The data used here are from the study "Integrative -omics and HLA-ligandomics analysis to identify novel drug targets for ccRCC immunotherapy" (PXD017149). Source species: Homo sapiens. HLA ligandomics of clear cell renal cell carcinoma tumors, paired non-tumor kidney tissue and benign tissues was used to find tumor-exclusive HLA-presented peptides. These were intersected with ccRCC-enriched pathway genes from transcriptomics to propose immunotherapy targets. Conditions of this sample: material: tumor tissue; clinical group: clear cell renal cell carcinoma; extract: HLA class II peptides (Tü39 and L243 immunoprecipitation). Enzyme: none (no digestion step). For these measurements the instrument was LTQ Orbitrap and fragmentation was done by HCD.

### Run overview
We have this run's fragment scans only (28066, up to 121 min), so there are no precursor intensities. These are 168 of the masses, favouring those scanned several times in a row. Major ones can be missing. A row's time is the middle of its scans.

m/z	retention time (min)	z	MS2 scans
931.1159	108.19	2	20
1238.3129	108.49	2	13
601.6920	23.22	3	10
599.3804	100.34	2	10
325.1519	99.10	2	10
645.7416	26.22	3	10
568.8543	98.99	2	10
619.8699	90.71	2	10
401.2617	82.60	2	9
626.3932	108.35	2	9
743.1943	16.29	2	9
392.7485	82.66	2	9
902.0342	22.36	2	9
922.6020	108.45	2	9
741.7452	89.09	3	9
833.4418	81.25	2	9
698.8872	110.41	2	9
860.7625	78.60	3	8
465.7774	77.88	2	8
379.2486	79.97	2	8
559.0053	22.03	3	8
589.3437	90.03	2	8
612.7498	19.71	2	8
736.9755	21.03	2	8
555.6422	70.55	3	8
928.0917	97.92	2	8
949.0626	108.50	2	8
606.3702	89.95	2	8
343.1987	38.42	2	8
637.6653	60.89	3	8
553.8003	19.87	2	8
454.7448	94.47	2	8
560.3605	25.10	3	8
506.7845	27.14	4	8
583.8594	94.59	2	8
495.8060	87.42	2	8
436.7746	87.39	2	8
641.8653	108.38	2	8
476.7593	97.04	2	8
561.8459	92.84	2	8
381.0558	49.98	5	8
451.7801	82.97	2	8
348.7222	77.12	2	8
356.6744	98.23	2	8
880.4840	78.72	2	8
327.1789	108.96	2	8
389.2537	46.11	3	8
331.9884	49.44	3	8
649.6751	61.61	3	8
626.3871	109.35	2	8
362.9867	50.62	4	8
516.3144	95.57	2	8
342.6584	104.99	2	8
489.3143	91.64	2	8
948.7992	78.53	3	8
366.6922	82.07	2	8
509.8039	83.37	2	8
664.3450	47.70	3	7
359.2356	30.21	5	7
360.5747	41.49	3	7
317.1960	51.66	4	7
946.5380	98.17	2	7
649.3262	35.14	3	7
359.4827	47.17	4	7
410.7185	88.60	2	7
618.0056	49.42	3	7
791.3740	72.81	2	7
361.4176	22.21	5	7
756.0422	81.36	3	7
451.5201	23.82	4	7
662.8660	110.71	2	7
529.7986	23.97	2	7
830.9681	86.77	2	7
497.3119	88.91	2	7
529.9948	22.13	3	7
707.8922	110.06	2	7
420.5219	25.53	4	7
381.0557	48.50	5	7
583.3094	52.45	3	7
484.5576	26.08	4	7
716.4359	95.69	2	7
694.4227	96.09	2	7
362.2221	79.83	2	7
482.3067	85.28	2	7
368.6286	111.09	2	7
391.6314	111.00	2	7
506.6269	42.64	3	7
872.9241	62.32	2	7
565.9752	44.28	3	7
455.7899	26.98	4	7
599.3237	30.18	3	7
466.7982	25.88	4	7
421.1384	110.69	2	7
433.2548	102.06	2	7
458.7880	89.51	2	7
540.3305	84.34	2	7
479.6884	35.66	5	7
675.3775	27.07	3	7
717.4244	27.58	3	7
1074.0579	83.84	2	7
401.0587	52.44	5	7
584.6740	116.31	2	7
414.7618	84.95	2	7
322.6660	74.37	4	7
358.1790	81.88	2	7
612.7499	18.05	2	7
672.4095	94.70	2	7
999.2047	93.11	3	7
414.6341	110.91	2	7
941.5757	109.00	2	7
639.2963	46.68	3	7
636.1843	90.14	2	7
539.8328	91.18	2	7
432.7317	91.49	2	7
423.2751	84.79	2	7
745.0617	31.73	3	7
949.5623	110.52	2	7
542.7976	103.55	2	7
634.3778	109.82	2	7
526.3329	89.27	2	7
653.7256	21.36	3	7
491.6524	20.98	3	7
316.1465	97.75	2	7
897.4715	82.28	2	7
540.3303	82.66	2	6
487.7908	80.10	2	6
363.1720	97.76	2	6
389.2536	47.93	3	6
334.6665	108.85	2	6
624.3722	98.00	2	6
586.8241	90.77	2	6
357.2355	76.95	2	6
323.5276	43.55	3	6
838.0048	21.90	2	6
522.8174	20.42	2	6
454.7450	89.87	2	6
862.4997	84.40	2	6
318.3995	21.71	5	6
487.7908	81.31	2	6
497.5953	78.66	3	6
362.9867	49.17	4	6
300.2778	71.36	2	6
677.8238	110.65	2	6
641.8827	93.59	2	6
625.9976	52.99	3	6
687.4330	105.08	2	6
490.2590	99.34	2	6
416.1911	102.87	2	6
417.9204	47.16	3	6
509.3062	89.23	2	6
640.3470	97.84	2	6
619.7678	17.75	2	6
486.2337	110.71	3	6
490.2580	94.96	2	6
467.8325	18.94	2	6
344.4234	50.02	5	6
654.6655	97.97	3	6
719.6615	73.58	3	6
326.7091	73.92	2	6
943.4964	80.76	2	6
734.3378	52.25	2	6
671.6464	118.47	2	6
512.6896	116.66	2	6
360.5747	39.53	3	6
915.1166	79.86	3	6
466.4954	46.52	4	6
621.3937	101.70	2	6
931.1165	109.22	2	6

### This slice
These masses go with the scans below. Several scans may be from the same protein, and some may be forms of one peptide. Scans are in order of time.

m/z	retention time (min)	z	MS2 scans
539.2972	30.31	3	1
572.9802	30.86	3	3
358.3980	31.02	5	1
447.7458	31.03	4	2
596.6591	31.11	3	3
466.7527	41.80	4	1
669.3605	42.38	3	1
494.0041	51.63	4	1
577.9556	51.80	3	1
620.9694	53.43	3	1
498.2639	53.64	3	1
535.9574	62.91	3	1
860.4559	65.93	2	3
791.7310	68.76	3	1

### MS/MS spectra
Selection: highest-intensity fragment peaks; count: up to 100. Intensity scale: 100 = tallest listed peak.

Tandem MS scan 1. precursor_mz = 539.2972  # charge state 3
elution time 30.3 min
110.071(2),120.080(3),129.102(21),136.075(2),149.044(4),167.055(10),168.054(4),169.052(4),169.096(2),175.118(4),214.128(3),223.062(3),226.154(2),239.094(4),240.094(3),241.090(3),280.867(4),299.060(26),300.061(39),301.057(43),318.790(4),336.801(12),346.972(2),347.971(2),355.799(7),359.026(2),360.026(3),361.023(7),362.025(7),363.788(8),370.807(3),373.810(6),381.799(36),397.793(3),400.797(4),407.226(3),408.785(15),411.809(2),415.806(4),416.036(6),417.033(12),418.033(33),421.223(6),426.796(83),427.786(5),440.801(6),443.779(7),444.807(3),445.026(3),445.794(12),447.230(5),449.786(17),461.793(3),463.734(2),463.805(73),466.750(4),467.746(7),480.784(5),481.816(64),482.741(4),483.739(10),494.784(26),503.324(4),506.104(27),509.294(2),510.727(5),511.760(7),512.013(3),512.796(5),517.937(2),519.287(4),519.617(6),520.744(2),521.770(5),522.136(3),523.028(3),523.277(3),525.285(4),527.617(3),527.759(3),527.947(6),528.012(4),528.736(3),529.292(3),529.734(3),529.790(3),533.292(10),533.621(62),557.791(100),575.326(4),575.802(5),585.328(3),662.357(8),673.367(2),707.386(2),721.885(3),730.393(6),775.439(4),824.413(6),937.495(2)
Possible peptides:
1. NRRVWELSKANSR	0.90
Marked peaks: 175.12 y1, 214.13 b3++, 421.22 b6++, 447.23 y4, 509.29 b4-NH3, 533.29 p-H2O+++, 533.62 p-NH3+++, 575.33 y5, 585.33 b9++, 662.36 y6, 673.37 y11++, 775.44 y7, 824.41 b6-NH3, 937.50 b7-NH3

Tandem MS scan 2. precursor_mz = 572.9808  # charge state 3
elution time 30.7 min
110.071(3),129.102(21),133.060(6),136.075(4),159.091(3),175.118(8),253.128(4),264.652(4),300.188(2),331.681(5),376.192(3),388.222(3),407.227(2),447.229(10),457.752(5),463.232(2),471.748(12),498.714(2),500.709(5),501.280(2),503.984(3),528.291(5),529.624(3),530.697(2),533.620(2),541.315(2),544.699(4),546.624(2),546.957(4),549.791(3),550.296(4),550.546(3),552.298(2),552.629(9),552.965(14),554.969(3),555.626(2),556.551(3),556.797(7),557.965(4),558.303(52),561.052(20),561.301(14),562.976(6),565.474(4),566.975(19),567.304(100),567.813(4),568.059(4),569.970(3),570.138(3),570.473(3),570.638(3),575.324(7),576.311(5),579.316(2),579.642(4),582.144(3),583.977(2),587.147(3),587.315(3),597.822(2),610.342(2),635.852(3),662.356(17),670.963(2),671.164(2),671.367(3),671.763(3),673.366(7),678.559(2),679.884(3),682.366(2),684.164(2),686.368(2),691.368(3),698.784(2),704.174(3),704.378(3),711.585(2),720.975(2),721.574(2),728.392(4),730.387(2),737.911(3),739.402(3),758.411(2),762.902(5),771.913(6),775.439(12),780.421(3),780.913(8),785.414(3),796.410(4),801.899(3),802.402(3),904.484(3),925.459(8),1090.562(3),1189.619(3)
Relative to scan 1, this peptide measures about 101.05 Da heavier. The peaks in common include scan 1's y1, y4, y5, y6, y7 and y11++. Shifted by that mass, divided by the ion's charge: scan 1's b3++ to 264.65 (b4++ here), b6++ to 471.75 (b7++ here), b9++ to 635.85 (b10++ here).
Possible peptides:
1. TNRRVWELSKANSR	0.99
Marked peaks: 159.09 imm W, 175.12 y1, 264.65 b4++, 331.68 y6++, 376.19 y3, 388.22 y7++, 407.23 b6++, 447.23 y4, 463.23 b7-NH3++, 471.75 b7++, 501.28 y12+++, 528.29 b4, 558.30 y5-NH3, 566.98 p-H2O+++, 567.30 p-NH3+++, 575.32 y5, 610.34 b5-NH3, 635.85 b10++, 662.36 y6, 671.37 b11++, 673.37 y11++, 728.39 b12++, 758.41 y7-NH3, 762.90 b13-H2O++, 771.91 b13++, 775.44 y7, 796.41 b6-NH3, 904.48 y8, 925.46 b7-NH3, 1090.56 y9, 1189.62 y10

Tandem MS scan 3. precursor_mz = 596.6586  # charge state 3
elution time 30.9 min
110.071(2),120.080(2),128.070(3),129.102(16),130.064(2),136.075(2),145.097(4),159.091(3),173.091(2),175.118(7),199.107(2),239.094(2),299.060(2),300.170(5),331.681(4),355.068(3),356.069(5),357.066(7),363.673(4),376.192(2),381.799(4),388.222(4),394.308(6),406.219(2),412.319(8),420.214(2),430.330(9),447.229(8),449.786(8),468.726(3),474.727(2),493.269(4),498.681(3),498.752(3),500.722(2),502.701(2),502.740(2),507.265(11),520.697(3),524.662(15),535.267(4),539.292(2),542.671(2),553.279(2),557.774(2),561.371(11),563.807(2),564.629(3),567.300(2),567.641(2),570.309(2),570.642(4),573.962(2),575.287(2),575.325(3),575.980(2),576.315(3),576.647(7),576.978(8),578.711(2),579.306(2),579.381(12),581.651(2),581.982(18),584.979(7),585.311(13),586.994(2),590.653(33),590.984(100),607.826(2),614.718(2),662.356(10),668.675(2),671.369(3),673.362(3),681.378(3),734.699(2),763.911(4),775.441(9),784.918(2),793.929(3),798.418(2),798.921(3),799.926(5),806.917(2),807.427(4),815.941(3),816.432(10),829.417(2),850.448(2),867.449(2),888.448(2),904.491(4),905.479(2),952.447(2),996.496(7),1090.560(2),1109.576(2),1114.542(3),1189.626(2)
Relative to scan 2, this peptide measures about 71.03 Da heavier. Recurring here: that scan's y5, y6, y6++, y7, y7++, y9, y10 and y11++. Moved by the same mass, divided by the ion's charge: that scan's b4++ to 300.17 (b5++ here), b7++ to 507.27 (b8++ here), b10++ to 671.37 (b11++ here), b12++ to 763.91 (b13++ here), b13++ to 807.43 (b14++ here).
Possible peptides:
1. ATNRRVWELSKANSR	0.99
Marked peaks: 145.10 a2, 159.09 imm W, 173.09 b2, 175.12 y1, 300.17 b5++, 331.68 y6++, 376.19 y3, 388.22 y7++, 447.23 y4, 498.75 b8-NH3++, 507.27 b8++, 539.29 y13+++, 563.81 b9++, 575.33 y5, 590.65 p-H2O+++, 590.98 p-NH3+++, 662.36 y6, 671.37 b11++, 673.36 y11++, 681.38 b6-NH3, 763.91 b13++, 775.44 y7, 798.42 b14-H2O++, 798.92 b14-H2O++ isotope, 799.93 y13-NH3++, 807.43 b14++, 850.45 y14-NH3++, 867.45 b7-NH3, 996.50 b8-NH3, 1090.56 y9, 1109.58 b9-NH3, 1189.63 y10

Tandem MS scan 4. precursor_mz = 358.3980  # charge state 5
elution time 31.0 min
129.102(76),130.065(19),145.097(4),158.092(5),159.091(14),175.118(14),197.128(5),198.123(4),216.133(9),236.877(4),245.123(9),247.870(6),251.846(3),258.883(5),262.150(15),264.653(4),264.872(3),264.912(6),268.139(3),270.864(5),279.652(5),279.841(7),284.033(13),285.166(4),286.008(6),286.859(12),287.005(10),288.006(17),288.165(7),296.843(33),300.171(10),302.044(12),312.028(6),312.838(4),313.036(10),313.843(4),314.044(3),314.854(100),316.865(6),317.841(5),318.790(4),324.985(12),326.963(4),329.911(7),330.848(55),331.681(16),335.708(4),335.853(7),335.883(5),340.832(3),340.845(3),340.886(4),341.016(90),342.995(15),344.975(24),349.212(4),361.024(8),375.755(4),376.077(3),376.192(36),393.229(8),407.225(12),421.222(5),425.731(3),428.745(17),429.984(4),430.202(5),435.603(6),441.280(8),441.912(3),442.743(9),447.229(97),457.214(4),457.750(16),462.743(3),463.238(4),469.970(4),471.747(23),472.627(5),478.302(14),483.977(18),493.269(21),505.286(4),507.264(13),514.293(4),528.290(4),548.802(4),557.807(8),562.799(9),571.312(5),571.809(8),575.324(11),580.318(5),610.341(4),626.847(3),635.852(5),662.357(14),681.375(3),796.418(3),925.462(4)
Same neutral mass as scan 3, at another charge and at about the same time. Shared peaks include scan 3's b5++, b8++, y1, y3, y4, y5, y6 and y6++.
Possible peptides:
1. ATNRRVWELSKANSR	0.99
Marked peaks: 145.10 a2, 158.09 y1-NH3, 159.09 imm W, 175.12 y1, 245.12 y2-NH3, 262.15 y2, 279.65 y5-NH3++, 288.17 y5++, 300.17 b5++, 331.68 y6++, 376.19 y3, 430.20 y4-NH3, 442.74 b7++, 447.23 y4, 507.26 b8++, 575.32 y5, 662.36 y6, 681.38 b6-NH3

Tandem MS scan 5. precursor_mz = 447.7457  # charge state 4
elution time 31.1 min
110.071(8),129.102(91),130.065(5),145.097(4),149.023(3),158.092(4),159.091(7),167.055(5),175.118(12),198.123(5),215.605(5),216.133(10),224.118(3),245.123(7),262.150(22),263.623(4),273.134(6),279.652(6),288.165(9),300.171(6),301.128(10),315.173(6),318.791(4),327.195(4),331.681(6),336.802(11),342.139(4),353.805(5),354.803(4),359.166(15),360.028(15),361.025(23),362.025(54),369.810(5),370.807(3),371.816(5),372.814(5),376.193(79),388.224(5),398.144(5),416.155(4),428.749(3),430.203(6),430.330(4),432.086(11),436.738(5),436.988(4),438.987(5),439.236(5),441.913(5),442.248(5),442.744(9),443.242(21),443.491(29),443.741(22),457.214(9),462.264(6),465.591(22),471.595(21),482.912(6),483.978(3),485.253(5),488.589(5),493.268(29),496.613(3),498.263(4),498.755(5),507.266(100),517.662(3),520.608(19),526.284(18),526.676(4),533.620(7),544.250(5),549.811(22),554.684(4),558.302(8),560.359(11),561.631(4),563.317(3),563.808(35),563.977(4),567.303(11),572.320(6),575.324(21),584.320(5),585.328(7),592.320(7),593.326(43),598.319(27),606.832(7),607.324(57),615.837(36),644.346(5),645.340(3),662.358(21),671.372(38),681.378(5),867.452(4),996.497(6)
The same neutral mass as scan 4, at another charge and at about the same time. Shared peaks include scan 4's b8++, y1, y2, y3, y5, y5++, y6 and y6++.
Possible peptides:
1. ATNRRVWELSKANSR	0.99
Marked peaks: 145.10 a2, 158.09 y1-NH3, 159.09 imm W, 175.12 y1, 198.12 int(SK-H2O), 215.61 y4-NH3++, 216.13 int(SK), 224.12 y4++, 245.12 y2-NH3, 262.15 y2, 279.65 y5-NH3++, 288.17 y5++, 300.17 b5++, 331.68 y6++, 359.17 y3-NH3, 376.19 y3, 388.22 y7++, 430.20 y4-NH3, 442.74 b7++, 443.49 p-NH3++++, 443.74 y8-H2O++, 471.60 b12+++, 498.26 b8-H2O++, 498.76 b8-NH3++, 507.27 b8++, 558.30 y5-NH3, 563.81 b9++, 575.32 y5, 598.32 b10-H2O++, 607.32 b10++, 644.35 y6-H2O, 662.36 y6, 671.37 b11++, 681.38 b6-NH3, 867.45 b7-NH3, 996.50 b8-NH3

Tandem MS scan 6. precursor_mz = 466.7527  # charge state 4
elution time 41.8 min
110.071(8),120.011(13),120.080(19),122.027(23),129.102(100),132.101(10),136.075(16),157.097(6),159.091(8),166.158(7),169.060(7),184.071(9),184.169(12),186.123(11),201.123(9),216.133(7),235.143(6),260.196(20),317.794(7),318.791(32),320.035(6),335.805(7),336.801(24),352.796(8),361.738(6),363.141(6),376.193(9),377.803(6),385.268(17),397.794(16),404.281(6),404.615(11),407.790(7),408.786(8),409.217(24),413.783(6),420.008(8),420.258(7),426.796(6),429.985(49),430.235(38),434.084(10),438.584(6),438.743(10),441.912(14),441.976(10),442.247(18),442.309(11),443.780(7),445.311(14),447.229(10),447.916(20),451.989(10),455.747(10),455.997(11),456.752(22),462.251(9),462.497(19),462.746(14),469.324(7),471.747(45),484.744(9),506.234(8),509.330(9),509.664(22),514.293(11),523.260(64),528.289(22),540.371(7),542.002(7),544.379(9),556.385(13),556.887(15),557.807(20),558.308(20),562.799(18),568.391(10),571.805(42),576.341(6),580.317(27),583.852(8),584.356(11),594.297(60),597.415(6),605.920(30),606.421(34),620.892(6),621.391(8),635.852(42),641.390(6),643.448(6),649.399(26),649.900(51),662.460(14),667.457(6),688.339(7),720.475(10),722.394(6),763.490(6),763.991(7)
Against scan 2, this peptide measures about 147.06 Da heavier. Recurring here: that scan's b7++ and b10++. Moved by the same mass: that scan's y3 to 523.26 (y4 here), y4 to 594.30 (y5 here), y5 to 722.39 (y6 here).
Possible peptides:
1. TNRRVWELSKANSRF	0.90
Marked peaks: 120.08 imm F, 159.09 imm W, 409.22 y3, 447.92 b11+++, 462.25 p-H2O++++, 462.50 p-NH3++++, 462.75 b7-H2O++, 471.75 b7++, 506.23 y4-NH3, 523.26 y4, 528.29 b8++, 562.80 b9-H2O++, 571.81 b9++, 594.30 y5, 635.85 b10++, 722.39 y6

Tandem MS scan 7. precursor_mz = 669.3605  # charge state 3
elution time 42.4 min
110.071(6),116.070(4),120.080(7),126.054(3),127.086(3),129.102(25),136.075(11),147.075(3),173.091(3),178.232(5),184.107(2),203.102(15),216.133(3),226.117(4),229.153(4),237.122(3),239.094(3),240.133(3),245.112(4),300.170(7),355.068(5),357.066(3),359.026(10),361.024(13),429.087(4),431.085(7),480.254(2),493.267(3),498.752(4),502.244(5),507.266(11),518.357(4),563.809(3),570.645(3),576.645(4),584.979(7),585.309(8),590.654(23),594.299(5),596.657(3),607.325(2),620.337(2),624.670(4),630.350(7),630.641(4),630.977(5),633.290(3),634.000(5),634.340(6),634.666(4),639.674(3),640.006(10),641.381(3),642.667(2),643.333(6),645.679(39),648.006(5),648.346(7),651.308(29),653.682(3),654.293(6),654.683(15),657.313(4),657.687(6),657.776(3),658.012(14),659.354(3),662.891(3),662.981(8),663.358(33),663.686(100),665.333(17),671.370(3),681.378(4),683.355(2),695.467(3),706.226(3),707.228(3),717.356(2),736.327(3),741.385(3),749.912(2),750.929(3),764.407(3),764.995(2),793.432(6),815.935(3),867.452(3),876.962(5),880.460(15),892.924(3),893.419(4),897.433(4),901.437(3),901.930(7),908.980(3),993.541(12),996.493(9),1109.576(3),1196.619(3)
Compared with scan 3, the neutral mass is about 218.11 Da heavier. Recurring here: scan 3's b2, b5++, b8++, b9++ and b11++. Moved by the same mass: that scan's y3 to 594.30 (y5 here), y4 to 665.33 (y6 here), y5 to 793.43 (y7 here), y6 to 880.46 (y8 here), y7 to 993.54 (y9 here).
Possible peptides:
1. ATNRRVWELSKANSRFA	0.99
Marked peaks: 120.08 imm F, 173.09 b2, 237.12 y2, 300.17 b5++, 480.25 y4, 498.75 b8-NH3++, 507.27 b8++, 563.81 b9++, 594.30 y5, 607.33 b10++, 645.68 y16+++, 663.36 p-H2O+++, 663.69 p-NH3+++, 665.33 y6, 671.37 b11++, 681.38 b6-NH3, 793.43 y7, 867.45 b7-NH3, 876.96 b15-NH3++, 880.46 y8, 908.98 y15-NH3++, 993.54 y9, 996.49 b8-NH3, 1109.58 b9-NH3, 1196.62 b10-NH3

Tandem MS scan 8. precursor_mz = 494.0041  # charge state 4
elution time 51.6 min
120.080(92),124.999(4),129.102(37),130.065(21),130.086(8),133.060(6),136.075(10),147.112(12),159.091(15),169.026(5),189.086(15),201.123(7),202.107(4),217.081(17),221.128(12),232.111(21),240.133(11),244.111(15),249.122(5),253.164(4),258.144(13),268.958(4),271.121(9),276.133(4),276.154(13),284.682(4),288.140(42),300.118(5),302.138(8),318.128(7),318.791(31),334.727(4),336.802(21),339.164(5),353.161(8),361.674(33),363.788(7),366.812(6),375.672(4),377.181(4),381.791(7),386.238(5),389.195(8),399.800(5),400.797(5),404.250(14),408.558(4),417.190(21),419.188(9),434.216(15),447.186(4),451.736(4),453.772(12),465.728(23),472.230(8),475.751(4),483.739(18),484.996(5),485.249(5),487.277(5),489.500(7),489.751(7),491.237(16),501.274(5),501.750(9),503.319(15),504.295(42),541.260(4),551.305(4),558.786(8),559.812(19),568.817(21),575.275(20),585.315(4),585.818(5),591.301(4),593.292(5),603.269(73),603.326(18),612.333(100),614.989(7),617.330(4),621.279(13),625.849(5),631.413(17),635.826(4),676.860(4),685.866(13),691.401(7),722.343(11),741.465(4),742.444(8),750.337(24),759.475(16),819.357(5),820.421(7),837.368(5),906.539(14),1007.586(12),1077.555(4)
Possible peptides:
1. MREWFSETFQKVKEK	0.99
Marked peaks: 120.08 imm F, 129.10 y1-H2O, 130.09 y1-NH3, 147.11 y1, 159.09 imm W, 189.09 int(SE-CO), 217.08 int(SE), 221.13 int(TF-CO), 249.12 int(TF), 258.14 y2-H2O, 271.12 b2-NH3, 276.13 int(FQ), 276.15 y2, 300.12 int(SET-H2O), 302.14 b4++, 318.13 int(SET), 375.67 b5++, 377.18 int(TFQ), 386.24 y3-H2O, 389.20 a3, 404.25 y3, 408.56 y10+++, 417.19 b3, 419.19 b6++, 453.77 y7++, 472.23 int(REW), 489.50 p-H2O++++, 489.75 p-NH3++++, 503.32 y4, 504.30 y8++, 559.81 y9-H2O++, 568.82 y9++, 575.28 a4, 603.27 b4, 603.33 y10-H2O++, 612.33 y10++, 631.41 y5, 676.86 y11-H2O++, 685.87 y11++, 722.34 a5, 741.47 y6-H2O, 742.44 y6-NH3, 750.34 b5, 759.48 y6, 819.36 b6-H2O, 837.37 b6, 906.54 y7, 1007.59 y8

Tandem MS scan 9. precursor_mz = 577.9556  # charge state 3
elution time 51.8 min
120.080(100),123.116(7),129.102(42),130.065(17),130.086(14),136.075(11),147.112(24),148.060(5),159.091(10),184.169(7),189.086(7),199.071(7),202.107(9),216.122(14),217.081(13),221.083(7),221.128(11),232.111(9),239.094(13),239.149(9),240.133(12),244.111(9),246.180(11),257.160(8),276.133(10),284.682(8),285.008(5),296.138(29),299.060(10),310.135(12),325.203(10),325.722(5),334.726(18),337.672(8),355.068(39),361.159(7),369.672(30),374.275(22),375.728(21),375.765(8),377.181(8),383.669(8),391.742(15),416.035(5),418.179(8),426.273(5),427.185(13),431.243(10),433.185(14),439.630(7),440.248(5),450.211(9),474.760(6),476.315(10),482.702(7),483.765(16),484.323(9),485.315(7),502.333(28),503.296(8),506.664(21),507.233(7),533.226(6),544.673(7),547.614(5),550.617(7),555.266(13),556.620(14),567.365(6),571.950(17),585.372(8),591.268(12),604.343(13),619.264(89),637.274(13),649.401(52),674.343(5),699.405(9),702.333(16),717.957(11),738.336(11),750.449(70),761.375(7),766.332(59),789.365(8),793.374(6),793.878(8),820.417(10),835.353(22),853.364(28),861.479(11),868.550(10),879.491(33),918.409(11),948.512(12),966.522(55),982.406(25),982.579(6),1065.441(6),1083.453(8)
Possible peptides:
1. M(ox)REWFSETFQKVK	0.99
Marked peaks: 120.08 imm F, 129.10 y1-H2O, 130.09 y1-NH3, 147.11 y1, 159.09 imm W, 189.09 int(SE-CO), 199.07 int(SE-H2O), 217.08 int(SE), 246.18 y2, 257.16 int(QK), 276.13 int(FQ), 310.14 b4++, 325.20 y5++, 374.28 y3, 375.73 y6++, 377.18 int(TFQ), 383.67 b5++, 418.18 b6-H2O++, 427.19 b6++, 431.24 y7-H2O++, 433.19 b3, 440.25 y7++, 474.76 y8-H2O++, 482.70 b7-H2O++, 483.77 y8++, 484.32 y4-H2O, 502.33 y4, 503.30 int(FQKV), 533.23 b8-H2O++, 555.27 b4-CH4SO, 556.62 p-CH4SO+++, 571.95 p-H2O+++, 591.27 a4, 619.26 b4, 649.40 y5, 702.33 b5-CH4SO, 738.34 a5, 750.45 y6, 766.33 b5, 789.37 b6-CH4SO, 793.37 b12++, 793.88 b12++ isotope, 835.35 b6-H2O, 853.36 b6, 861.48 y7-H2O, 879.49 y7, 918.41 b7-CH4SO, 948.51 y8-H2O, 966.52 y8, 982.41 b7, 1065.44 b8-H2O, 1083.45 b8

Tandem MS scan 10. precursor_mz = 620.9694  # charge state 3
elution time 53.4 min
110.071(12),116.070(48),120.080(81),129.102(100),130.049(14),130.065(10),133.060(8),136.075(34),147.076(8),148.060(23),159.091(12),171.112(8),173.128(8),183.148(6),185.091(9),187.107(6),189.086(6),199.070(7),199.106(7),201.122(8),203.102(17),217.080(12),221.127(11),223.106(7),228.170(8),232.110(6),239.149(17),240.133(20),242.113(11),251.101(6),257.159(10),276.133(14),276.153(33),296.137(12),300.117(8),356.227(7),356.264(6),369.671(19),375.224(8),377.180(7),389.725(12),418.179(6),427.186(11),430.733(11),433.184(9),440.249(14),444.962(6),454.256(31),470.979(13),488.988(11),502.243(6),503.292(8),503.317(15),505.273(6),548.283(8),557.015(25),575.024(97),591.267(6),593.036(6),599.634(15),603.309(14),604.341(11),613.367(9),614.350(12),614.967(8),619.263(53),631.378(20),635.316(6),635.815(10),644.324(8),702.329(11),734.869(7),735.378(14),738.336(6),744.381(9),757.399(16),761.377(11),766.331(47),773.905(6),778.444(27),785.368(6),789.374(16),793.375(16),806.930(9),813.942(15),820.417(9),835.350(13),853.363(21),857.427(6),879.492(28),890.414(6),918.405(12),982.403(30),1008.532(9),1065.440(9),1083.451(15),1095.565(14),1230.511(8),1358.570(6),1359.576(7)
Against scan 9, this peptide measures about 129.04 Da heavier. Recurring here: scan 9's b3, b4, b5, b6, b6++, b7, b8 and b12++. Moved by the same mass: that scan's y1 to 276.15 (y2 here), y2 to 375.22 (y3 here), y3 to 503.32 (y4 here), y4 to 631.38 (y5 here), y5 to 778.44 (y6 here).
Possible peptides:
1. M(ox)REWFSETFQKVKE	0.99
Marked peaks: 120.08 imm F, 130.05 y1-H2O, 148.06 y1, 159.09 imm W, 276.15 y2, 356.23 int(QKV), 356.26 int(KVK), 375.22 y3, 377.18 int(TFQ), 389.73 y6++, 418.18 b6-H2O++, 427.19 b6++, 433.18 b3, 440.25 y7++, 503.32 y4, 505.27 int(TFQK), 548.28 y9++, 591.27 a4, 599.63 p-CH4SO+++, 613.37 y5-H2O, 614.35 y5-NH3, 614.97 p-H2O+++, 619.26 b4, 631.38 y5, 702.33 b5-CH4SO, 738.34 a5, 766.33 b5, 778.44 y6, 793.38 b12++, 835.35 b6-H2O, 853.36 b6, 857.43 b13++, 879.49 y7, 918.41 b7-CH4SO, 982.40 b7, 1008.53 y8, 1065.44 b8-H2O, 1083.45 b8, 1095.57 y9, 1230.51 b9, 1358.57 b10, 1359.58 b10 isotope

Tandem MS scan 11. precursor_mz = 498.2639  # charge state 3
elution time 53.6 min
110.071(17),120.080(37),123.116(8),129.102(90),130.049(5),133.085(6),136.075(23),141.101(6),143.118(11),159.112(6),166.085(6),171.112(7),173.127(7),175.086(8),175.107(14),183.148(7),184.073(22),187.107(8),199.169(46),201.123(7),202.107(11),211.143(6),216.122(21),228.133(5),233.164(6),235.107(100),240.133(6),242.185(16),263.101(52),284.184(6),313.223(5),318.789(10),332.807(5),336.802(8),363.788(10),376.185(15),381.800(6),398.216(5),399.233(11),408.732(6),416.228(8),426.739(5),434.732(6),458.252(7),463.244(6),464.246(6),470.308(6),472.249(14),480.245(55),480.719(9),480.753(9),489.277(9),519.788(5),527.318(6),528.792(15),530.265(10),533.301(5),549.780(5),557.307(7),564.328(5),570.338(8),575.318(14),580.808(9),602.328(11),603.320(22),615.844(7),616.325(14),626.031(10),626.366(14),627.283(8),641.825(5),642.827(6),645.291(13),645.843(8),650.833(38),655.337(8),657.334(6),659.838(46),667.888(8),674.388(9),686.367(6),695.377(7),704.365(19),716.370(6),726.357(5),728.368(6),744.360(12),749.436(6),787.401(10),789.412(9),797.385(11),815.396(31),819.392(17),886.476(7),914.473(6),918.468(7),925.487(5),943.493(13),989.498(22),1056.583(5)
Possible peptides:
1. DFLKAVDTNRASVG	0.99
Marked peaks: 120.08 imm F, 175.11 y2, 235.11 a2, 263.10 b2, 313.22 int(LKA), 376.19 b3, 472.25 y5-NH3, 489.28 y5, 557.31 b5-H2O, 575.32 b5, 580.81 b10++, 603.32 y6, 615.84 y12++, 616.33 b11++, 650.83 b12-H2O++, 659.84 b12++, 674.39 b6, 686.37 y7-H2O, 704.37 y7, 789.41 b7, 819.39 y8, 918.47 y9, 989.50 y10

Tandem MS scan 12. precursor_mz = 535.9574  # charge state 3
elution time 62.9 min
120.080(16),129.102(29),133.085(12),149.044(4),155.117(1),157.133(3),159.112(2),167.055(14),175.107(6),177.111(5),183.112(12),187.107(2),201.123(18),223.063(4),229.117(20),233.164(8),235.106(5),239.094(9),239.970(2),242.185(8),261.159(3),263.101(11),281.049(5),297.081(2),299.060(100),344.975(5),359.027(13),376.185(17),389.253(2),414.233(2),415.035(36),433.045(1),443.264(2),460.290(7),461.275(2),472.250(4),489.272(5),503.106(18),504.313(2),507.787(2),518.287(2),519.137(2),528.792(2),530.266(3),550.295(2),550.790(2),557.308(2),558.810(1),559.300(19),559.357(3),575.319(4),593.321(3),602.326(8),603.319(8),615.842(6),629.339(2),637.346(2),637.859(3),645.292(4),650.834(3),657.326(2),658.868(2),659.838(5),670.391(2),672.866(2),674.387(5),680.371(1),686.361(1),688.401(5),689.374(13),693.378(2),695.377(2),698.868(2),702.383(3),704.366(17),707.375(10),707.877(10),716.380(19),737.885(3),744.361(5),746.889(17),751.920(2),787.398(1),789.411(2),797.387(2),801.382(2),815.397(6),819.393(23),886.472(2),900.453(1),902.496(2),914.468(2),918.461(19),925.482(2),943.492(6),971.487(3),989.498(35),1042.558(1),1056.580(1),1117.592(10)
Compared with scan 11, the neutral mass is about 113.08 Da heavier. Recurring here: that scan's y2, y6, y7, y8, y9, y10 and y12++. Moved by the same mass, divided by the ion's charge: scan 11's b2 to 376.19 (b3 here), b3 to 489.27 (b4 here), b5 to 688.40 (b6 here), b7 to 902.50 (b8 here), b10++ to 637.35 (b11++ here).
Possible peptides:
1. LDFLKAVDTNRASVG	0.99
Marked peaks: 120.08 imm F, 159.11 int(SV-CO), 175.11 y2, 187.11 int(SV), 201.12 a2, 229.12 b2, 233.16 int(FL-CO), 235.11 int(DF-CO), 242.19 int(LK), 261.16 int(FL), 263.10 int(DF), 376.19 b3, 389.25 int(FLK), 414.23 int(KAVD), 460.29 int(FLKA), 461.28 a4, 472.25 y5-NH3, 489.27 b4, 550.30 b10-H2O++, 559.30 b10++, 603.32 y6, 615.84 y12++, 637.35 b11++, 670.39 b6-H2O, 672.87 b12++, 680.37 y13-H2O++, 686.36 y7-H2O, 688.40 b6, 689.37 y13++, 704.37 y7, 707.38 b13-H2O++, 707.88 b13-H2O++ isotope, 716.38 b13++, 737.89 y14-H2O++, 746.89 y14++, 801.38 y8-H2O, 819.39 y8, 900.45 y9-H2O, 902.50 b8, 918.46 y9, 971.49 y10-H2O, 989.50 y10, 1117.59 b10

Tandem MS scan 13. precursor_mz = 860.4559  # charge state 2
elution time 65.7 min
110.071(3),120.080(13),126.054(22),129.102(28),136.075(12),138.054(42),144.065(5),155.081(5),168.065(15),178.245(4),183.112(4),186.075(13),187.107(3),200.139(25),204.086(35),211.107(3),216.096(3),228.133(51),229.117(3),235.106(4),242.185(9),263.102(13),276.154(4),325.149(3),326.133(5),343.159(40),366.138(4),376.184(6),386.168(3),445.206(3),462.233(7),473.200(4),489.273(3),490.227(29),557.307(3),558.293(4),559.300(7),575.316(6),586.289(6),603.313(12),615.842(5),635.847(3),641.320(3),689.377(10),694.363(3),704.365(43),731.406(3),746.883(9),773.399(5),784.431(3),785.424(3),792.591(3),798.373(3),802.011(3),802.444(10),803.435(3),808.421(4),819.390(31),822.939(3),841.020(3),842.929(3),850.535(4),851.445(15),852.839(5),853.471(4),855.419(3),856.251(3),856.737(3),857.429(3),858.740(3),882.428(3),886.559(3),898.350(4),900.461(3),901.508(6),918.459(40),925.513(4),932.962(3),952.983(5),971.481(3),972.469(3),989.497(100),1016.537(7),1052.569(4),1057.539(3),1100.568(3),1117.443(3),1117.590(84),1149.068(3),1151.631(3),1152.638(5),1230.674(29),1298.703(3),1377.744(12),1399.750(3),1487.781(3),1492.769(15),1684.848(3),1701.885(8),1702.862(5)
Compared with scan 12, this peptide measures about 114.05 Da heavier. The peaks in common include that scan's y7, y8, y9, y10, y12++, y13++ and y14++. Shifted by that mass: scan 12's b2 to 343.16 (b3 here), b3 to 490.23 (b4 here), b4 to 603.31 (b5 here), b6 to 802.44 (b7 here), b8 to 1016.54 (b9 here).
Possible peptides:
1. NLDFLKAVDTNRASVG	0.99
Marked peaks: 120.08 imm F, 187.11 int(SV), 200.14 a2, 211.11 b2-NH3, 216.10 int(TN), 228.13 b2, 229.12 int(LD), 235.11 int(DF-CO), 242.19 int(LK), 263.10 int(DF), 325.15 b3-H2O, 326.13 b3-NH3, 343.16 b3, 376.18 int(LDF), 462.23 a4, 473.20 b4-NH3, 489.27 y5, 490.23 b4, 559.30 b10++, 575.32 a5, 586.29 b5-NH3, 603.31 b5, 615.84 y12++, 689.38 y13++, 694.36 b12++, 704.37 y7, 731.41 b6, 746.88 y14++, 773.40 b14++, 784.43 b7-H2O, 785.42 b7-NH3, 802.44 b7, 803.44 y15++, 819.39 y8, 822.94 b15++, 851.45 p-H2O++, 900.46 y9-H2O, 901.51 b8, 918.46 y9, 971.48 y10-H2O, 972.47 y10-NH3, 989.50 y10, 1016.54 b9, 1100.57 b10-NH3, 1117.59 b10, 1230.67 y12, 1377.74 y13, 1492.77 y14

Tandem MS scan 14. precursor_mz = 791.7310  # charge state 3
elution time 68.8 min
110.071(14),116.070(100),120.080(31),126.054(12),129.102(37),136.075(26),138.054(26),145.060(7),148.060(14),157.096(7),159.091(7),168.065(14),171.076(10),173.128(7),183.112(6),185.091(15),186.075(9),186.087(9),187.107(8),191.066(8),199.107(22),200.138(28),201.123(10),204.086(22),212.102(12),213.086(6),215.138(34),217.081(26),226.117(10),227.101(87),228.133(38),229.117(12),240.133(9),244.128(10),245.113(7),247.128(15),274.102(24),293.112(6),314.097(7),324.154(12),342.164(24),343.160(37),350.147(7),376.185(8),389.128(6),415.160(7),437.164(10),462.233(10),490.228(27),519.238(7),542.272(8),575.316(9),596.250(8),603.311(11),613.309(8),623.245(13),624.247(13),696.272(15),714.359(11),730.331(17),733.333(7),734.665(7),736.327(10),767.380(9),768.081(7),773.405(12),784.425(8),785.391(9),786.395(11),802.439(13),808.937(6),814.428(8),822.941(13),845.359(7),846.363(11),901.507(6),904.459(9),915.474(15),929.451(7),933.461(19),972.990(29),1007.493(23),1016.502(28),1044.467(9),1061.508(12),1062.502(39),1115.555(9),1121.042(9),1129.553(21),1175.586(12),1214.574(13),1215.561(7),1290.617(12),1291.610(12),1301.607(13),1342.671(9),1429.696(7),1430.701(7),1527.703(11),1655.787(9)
Compared with scan 13, this peptide measures about 653.27 Da heavier. The peaks in common include that scan's b2, b3, b4, b5, b7, b8, b14++ and b15++.
Possible peptides:
1. NLDFLKAVDTNRASVGQDSPEP	0.99
Marked peaks: 116.07 y1, 120.08 imm F, 129.10 int(VG-CO), 157.10 int(VG), 185.09 int(SP), 186.09 int(GQ), 187.11 int(SV), 200.14 a2, 201.12 int(LD-CO), 217.08 int(DT), 226.12 int(SVG-H2O), 227.10 y2-H2O, 228.13 b2, 229.12 int(LD), 244.13 int(SVG), 245.11 y2, 324.15 y3-H2O, 342.16 y3, 343.16 b3, 376.19 int(LDF), 462.23 a4, 490.23 b4, 575.32 a5, 603.31 b5, 773.41 b14++, 784.43 b7-H2O, 802.44 b7, 814.43 b15-NH3++, 822.94 b15++, 901.51 b8, 915.47 b17++, 933.46 y18-H2O++, 972.99 b18++, 1007.49 b19-H2O++, 1016.50 b19++, 1121.04 b21-NH3++, 1129.55 b21++

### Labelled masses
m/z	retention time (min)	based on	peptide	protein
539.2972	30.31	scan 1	NRRVWELSKANSR	SERPINC1
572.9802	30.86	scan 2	TNRRVWELSKANSR	SERPINC1
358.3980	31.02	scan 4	ATNRRVWELSKANSR	SERPINC1
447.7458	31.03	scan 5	ATNRRVWELSKANSR	SERPINC1
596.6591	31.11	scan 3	ATNRRVWELSKANSR	SERPINC1
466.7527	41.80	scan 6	TNRRVWELSKANSRF	SERPINC1
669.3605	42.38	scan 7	ATNRRVWELSKANSRFA	SERPINC1
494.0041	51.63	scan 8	MREWFSETFQKVKEK	APOC1
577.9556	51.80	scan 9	M(ox)REWFSETFQKVK	APOC1
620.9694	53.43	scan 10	M(ox)REWFSETFQKVKE	APOC1
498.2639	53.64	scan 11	DFLKAVDTNRASVG	PLXDC2
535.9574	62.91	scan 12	LDFLKAVDTNRASVG	PLXDC2
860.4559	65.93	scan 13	NLDFLKAVDTNRASVG	PLXDC2
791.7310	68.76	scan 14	NLDFLKAVDTNRASVGQDSPEP	PLXDC2

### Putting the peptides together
- Scans 1, 2, 3, 4, 5, 6 and 7: 5 peptides of Antithrombin-III (SERPINC1, P01008). These scans cover residues 75-91 of its 464 residues.
- Scans 8, 9 and 10: 3 peptides of Apolipoprotein C-I (APOC1, P02654). These scans cover residues 64-78 of its 83 residues.
- Scans 11, 12, 13 and 14: 4 peptides of Plexin domain-containing protein 2 (PLXDC2, Q6UX71). These scans cover residues 68-89 of its 529 residues.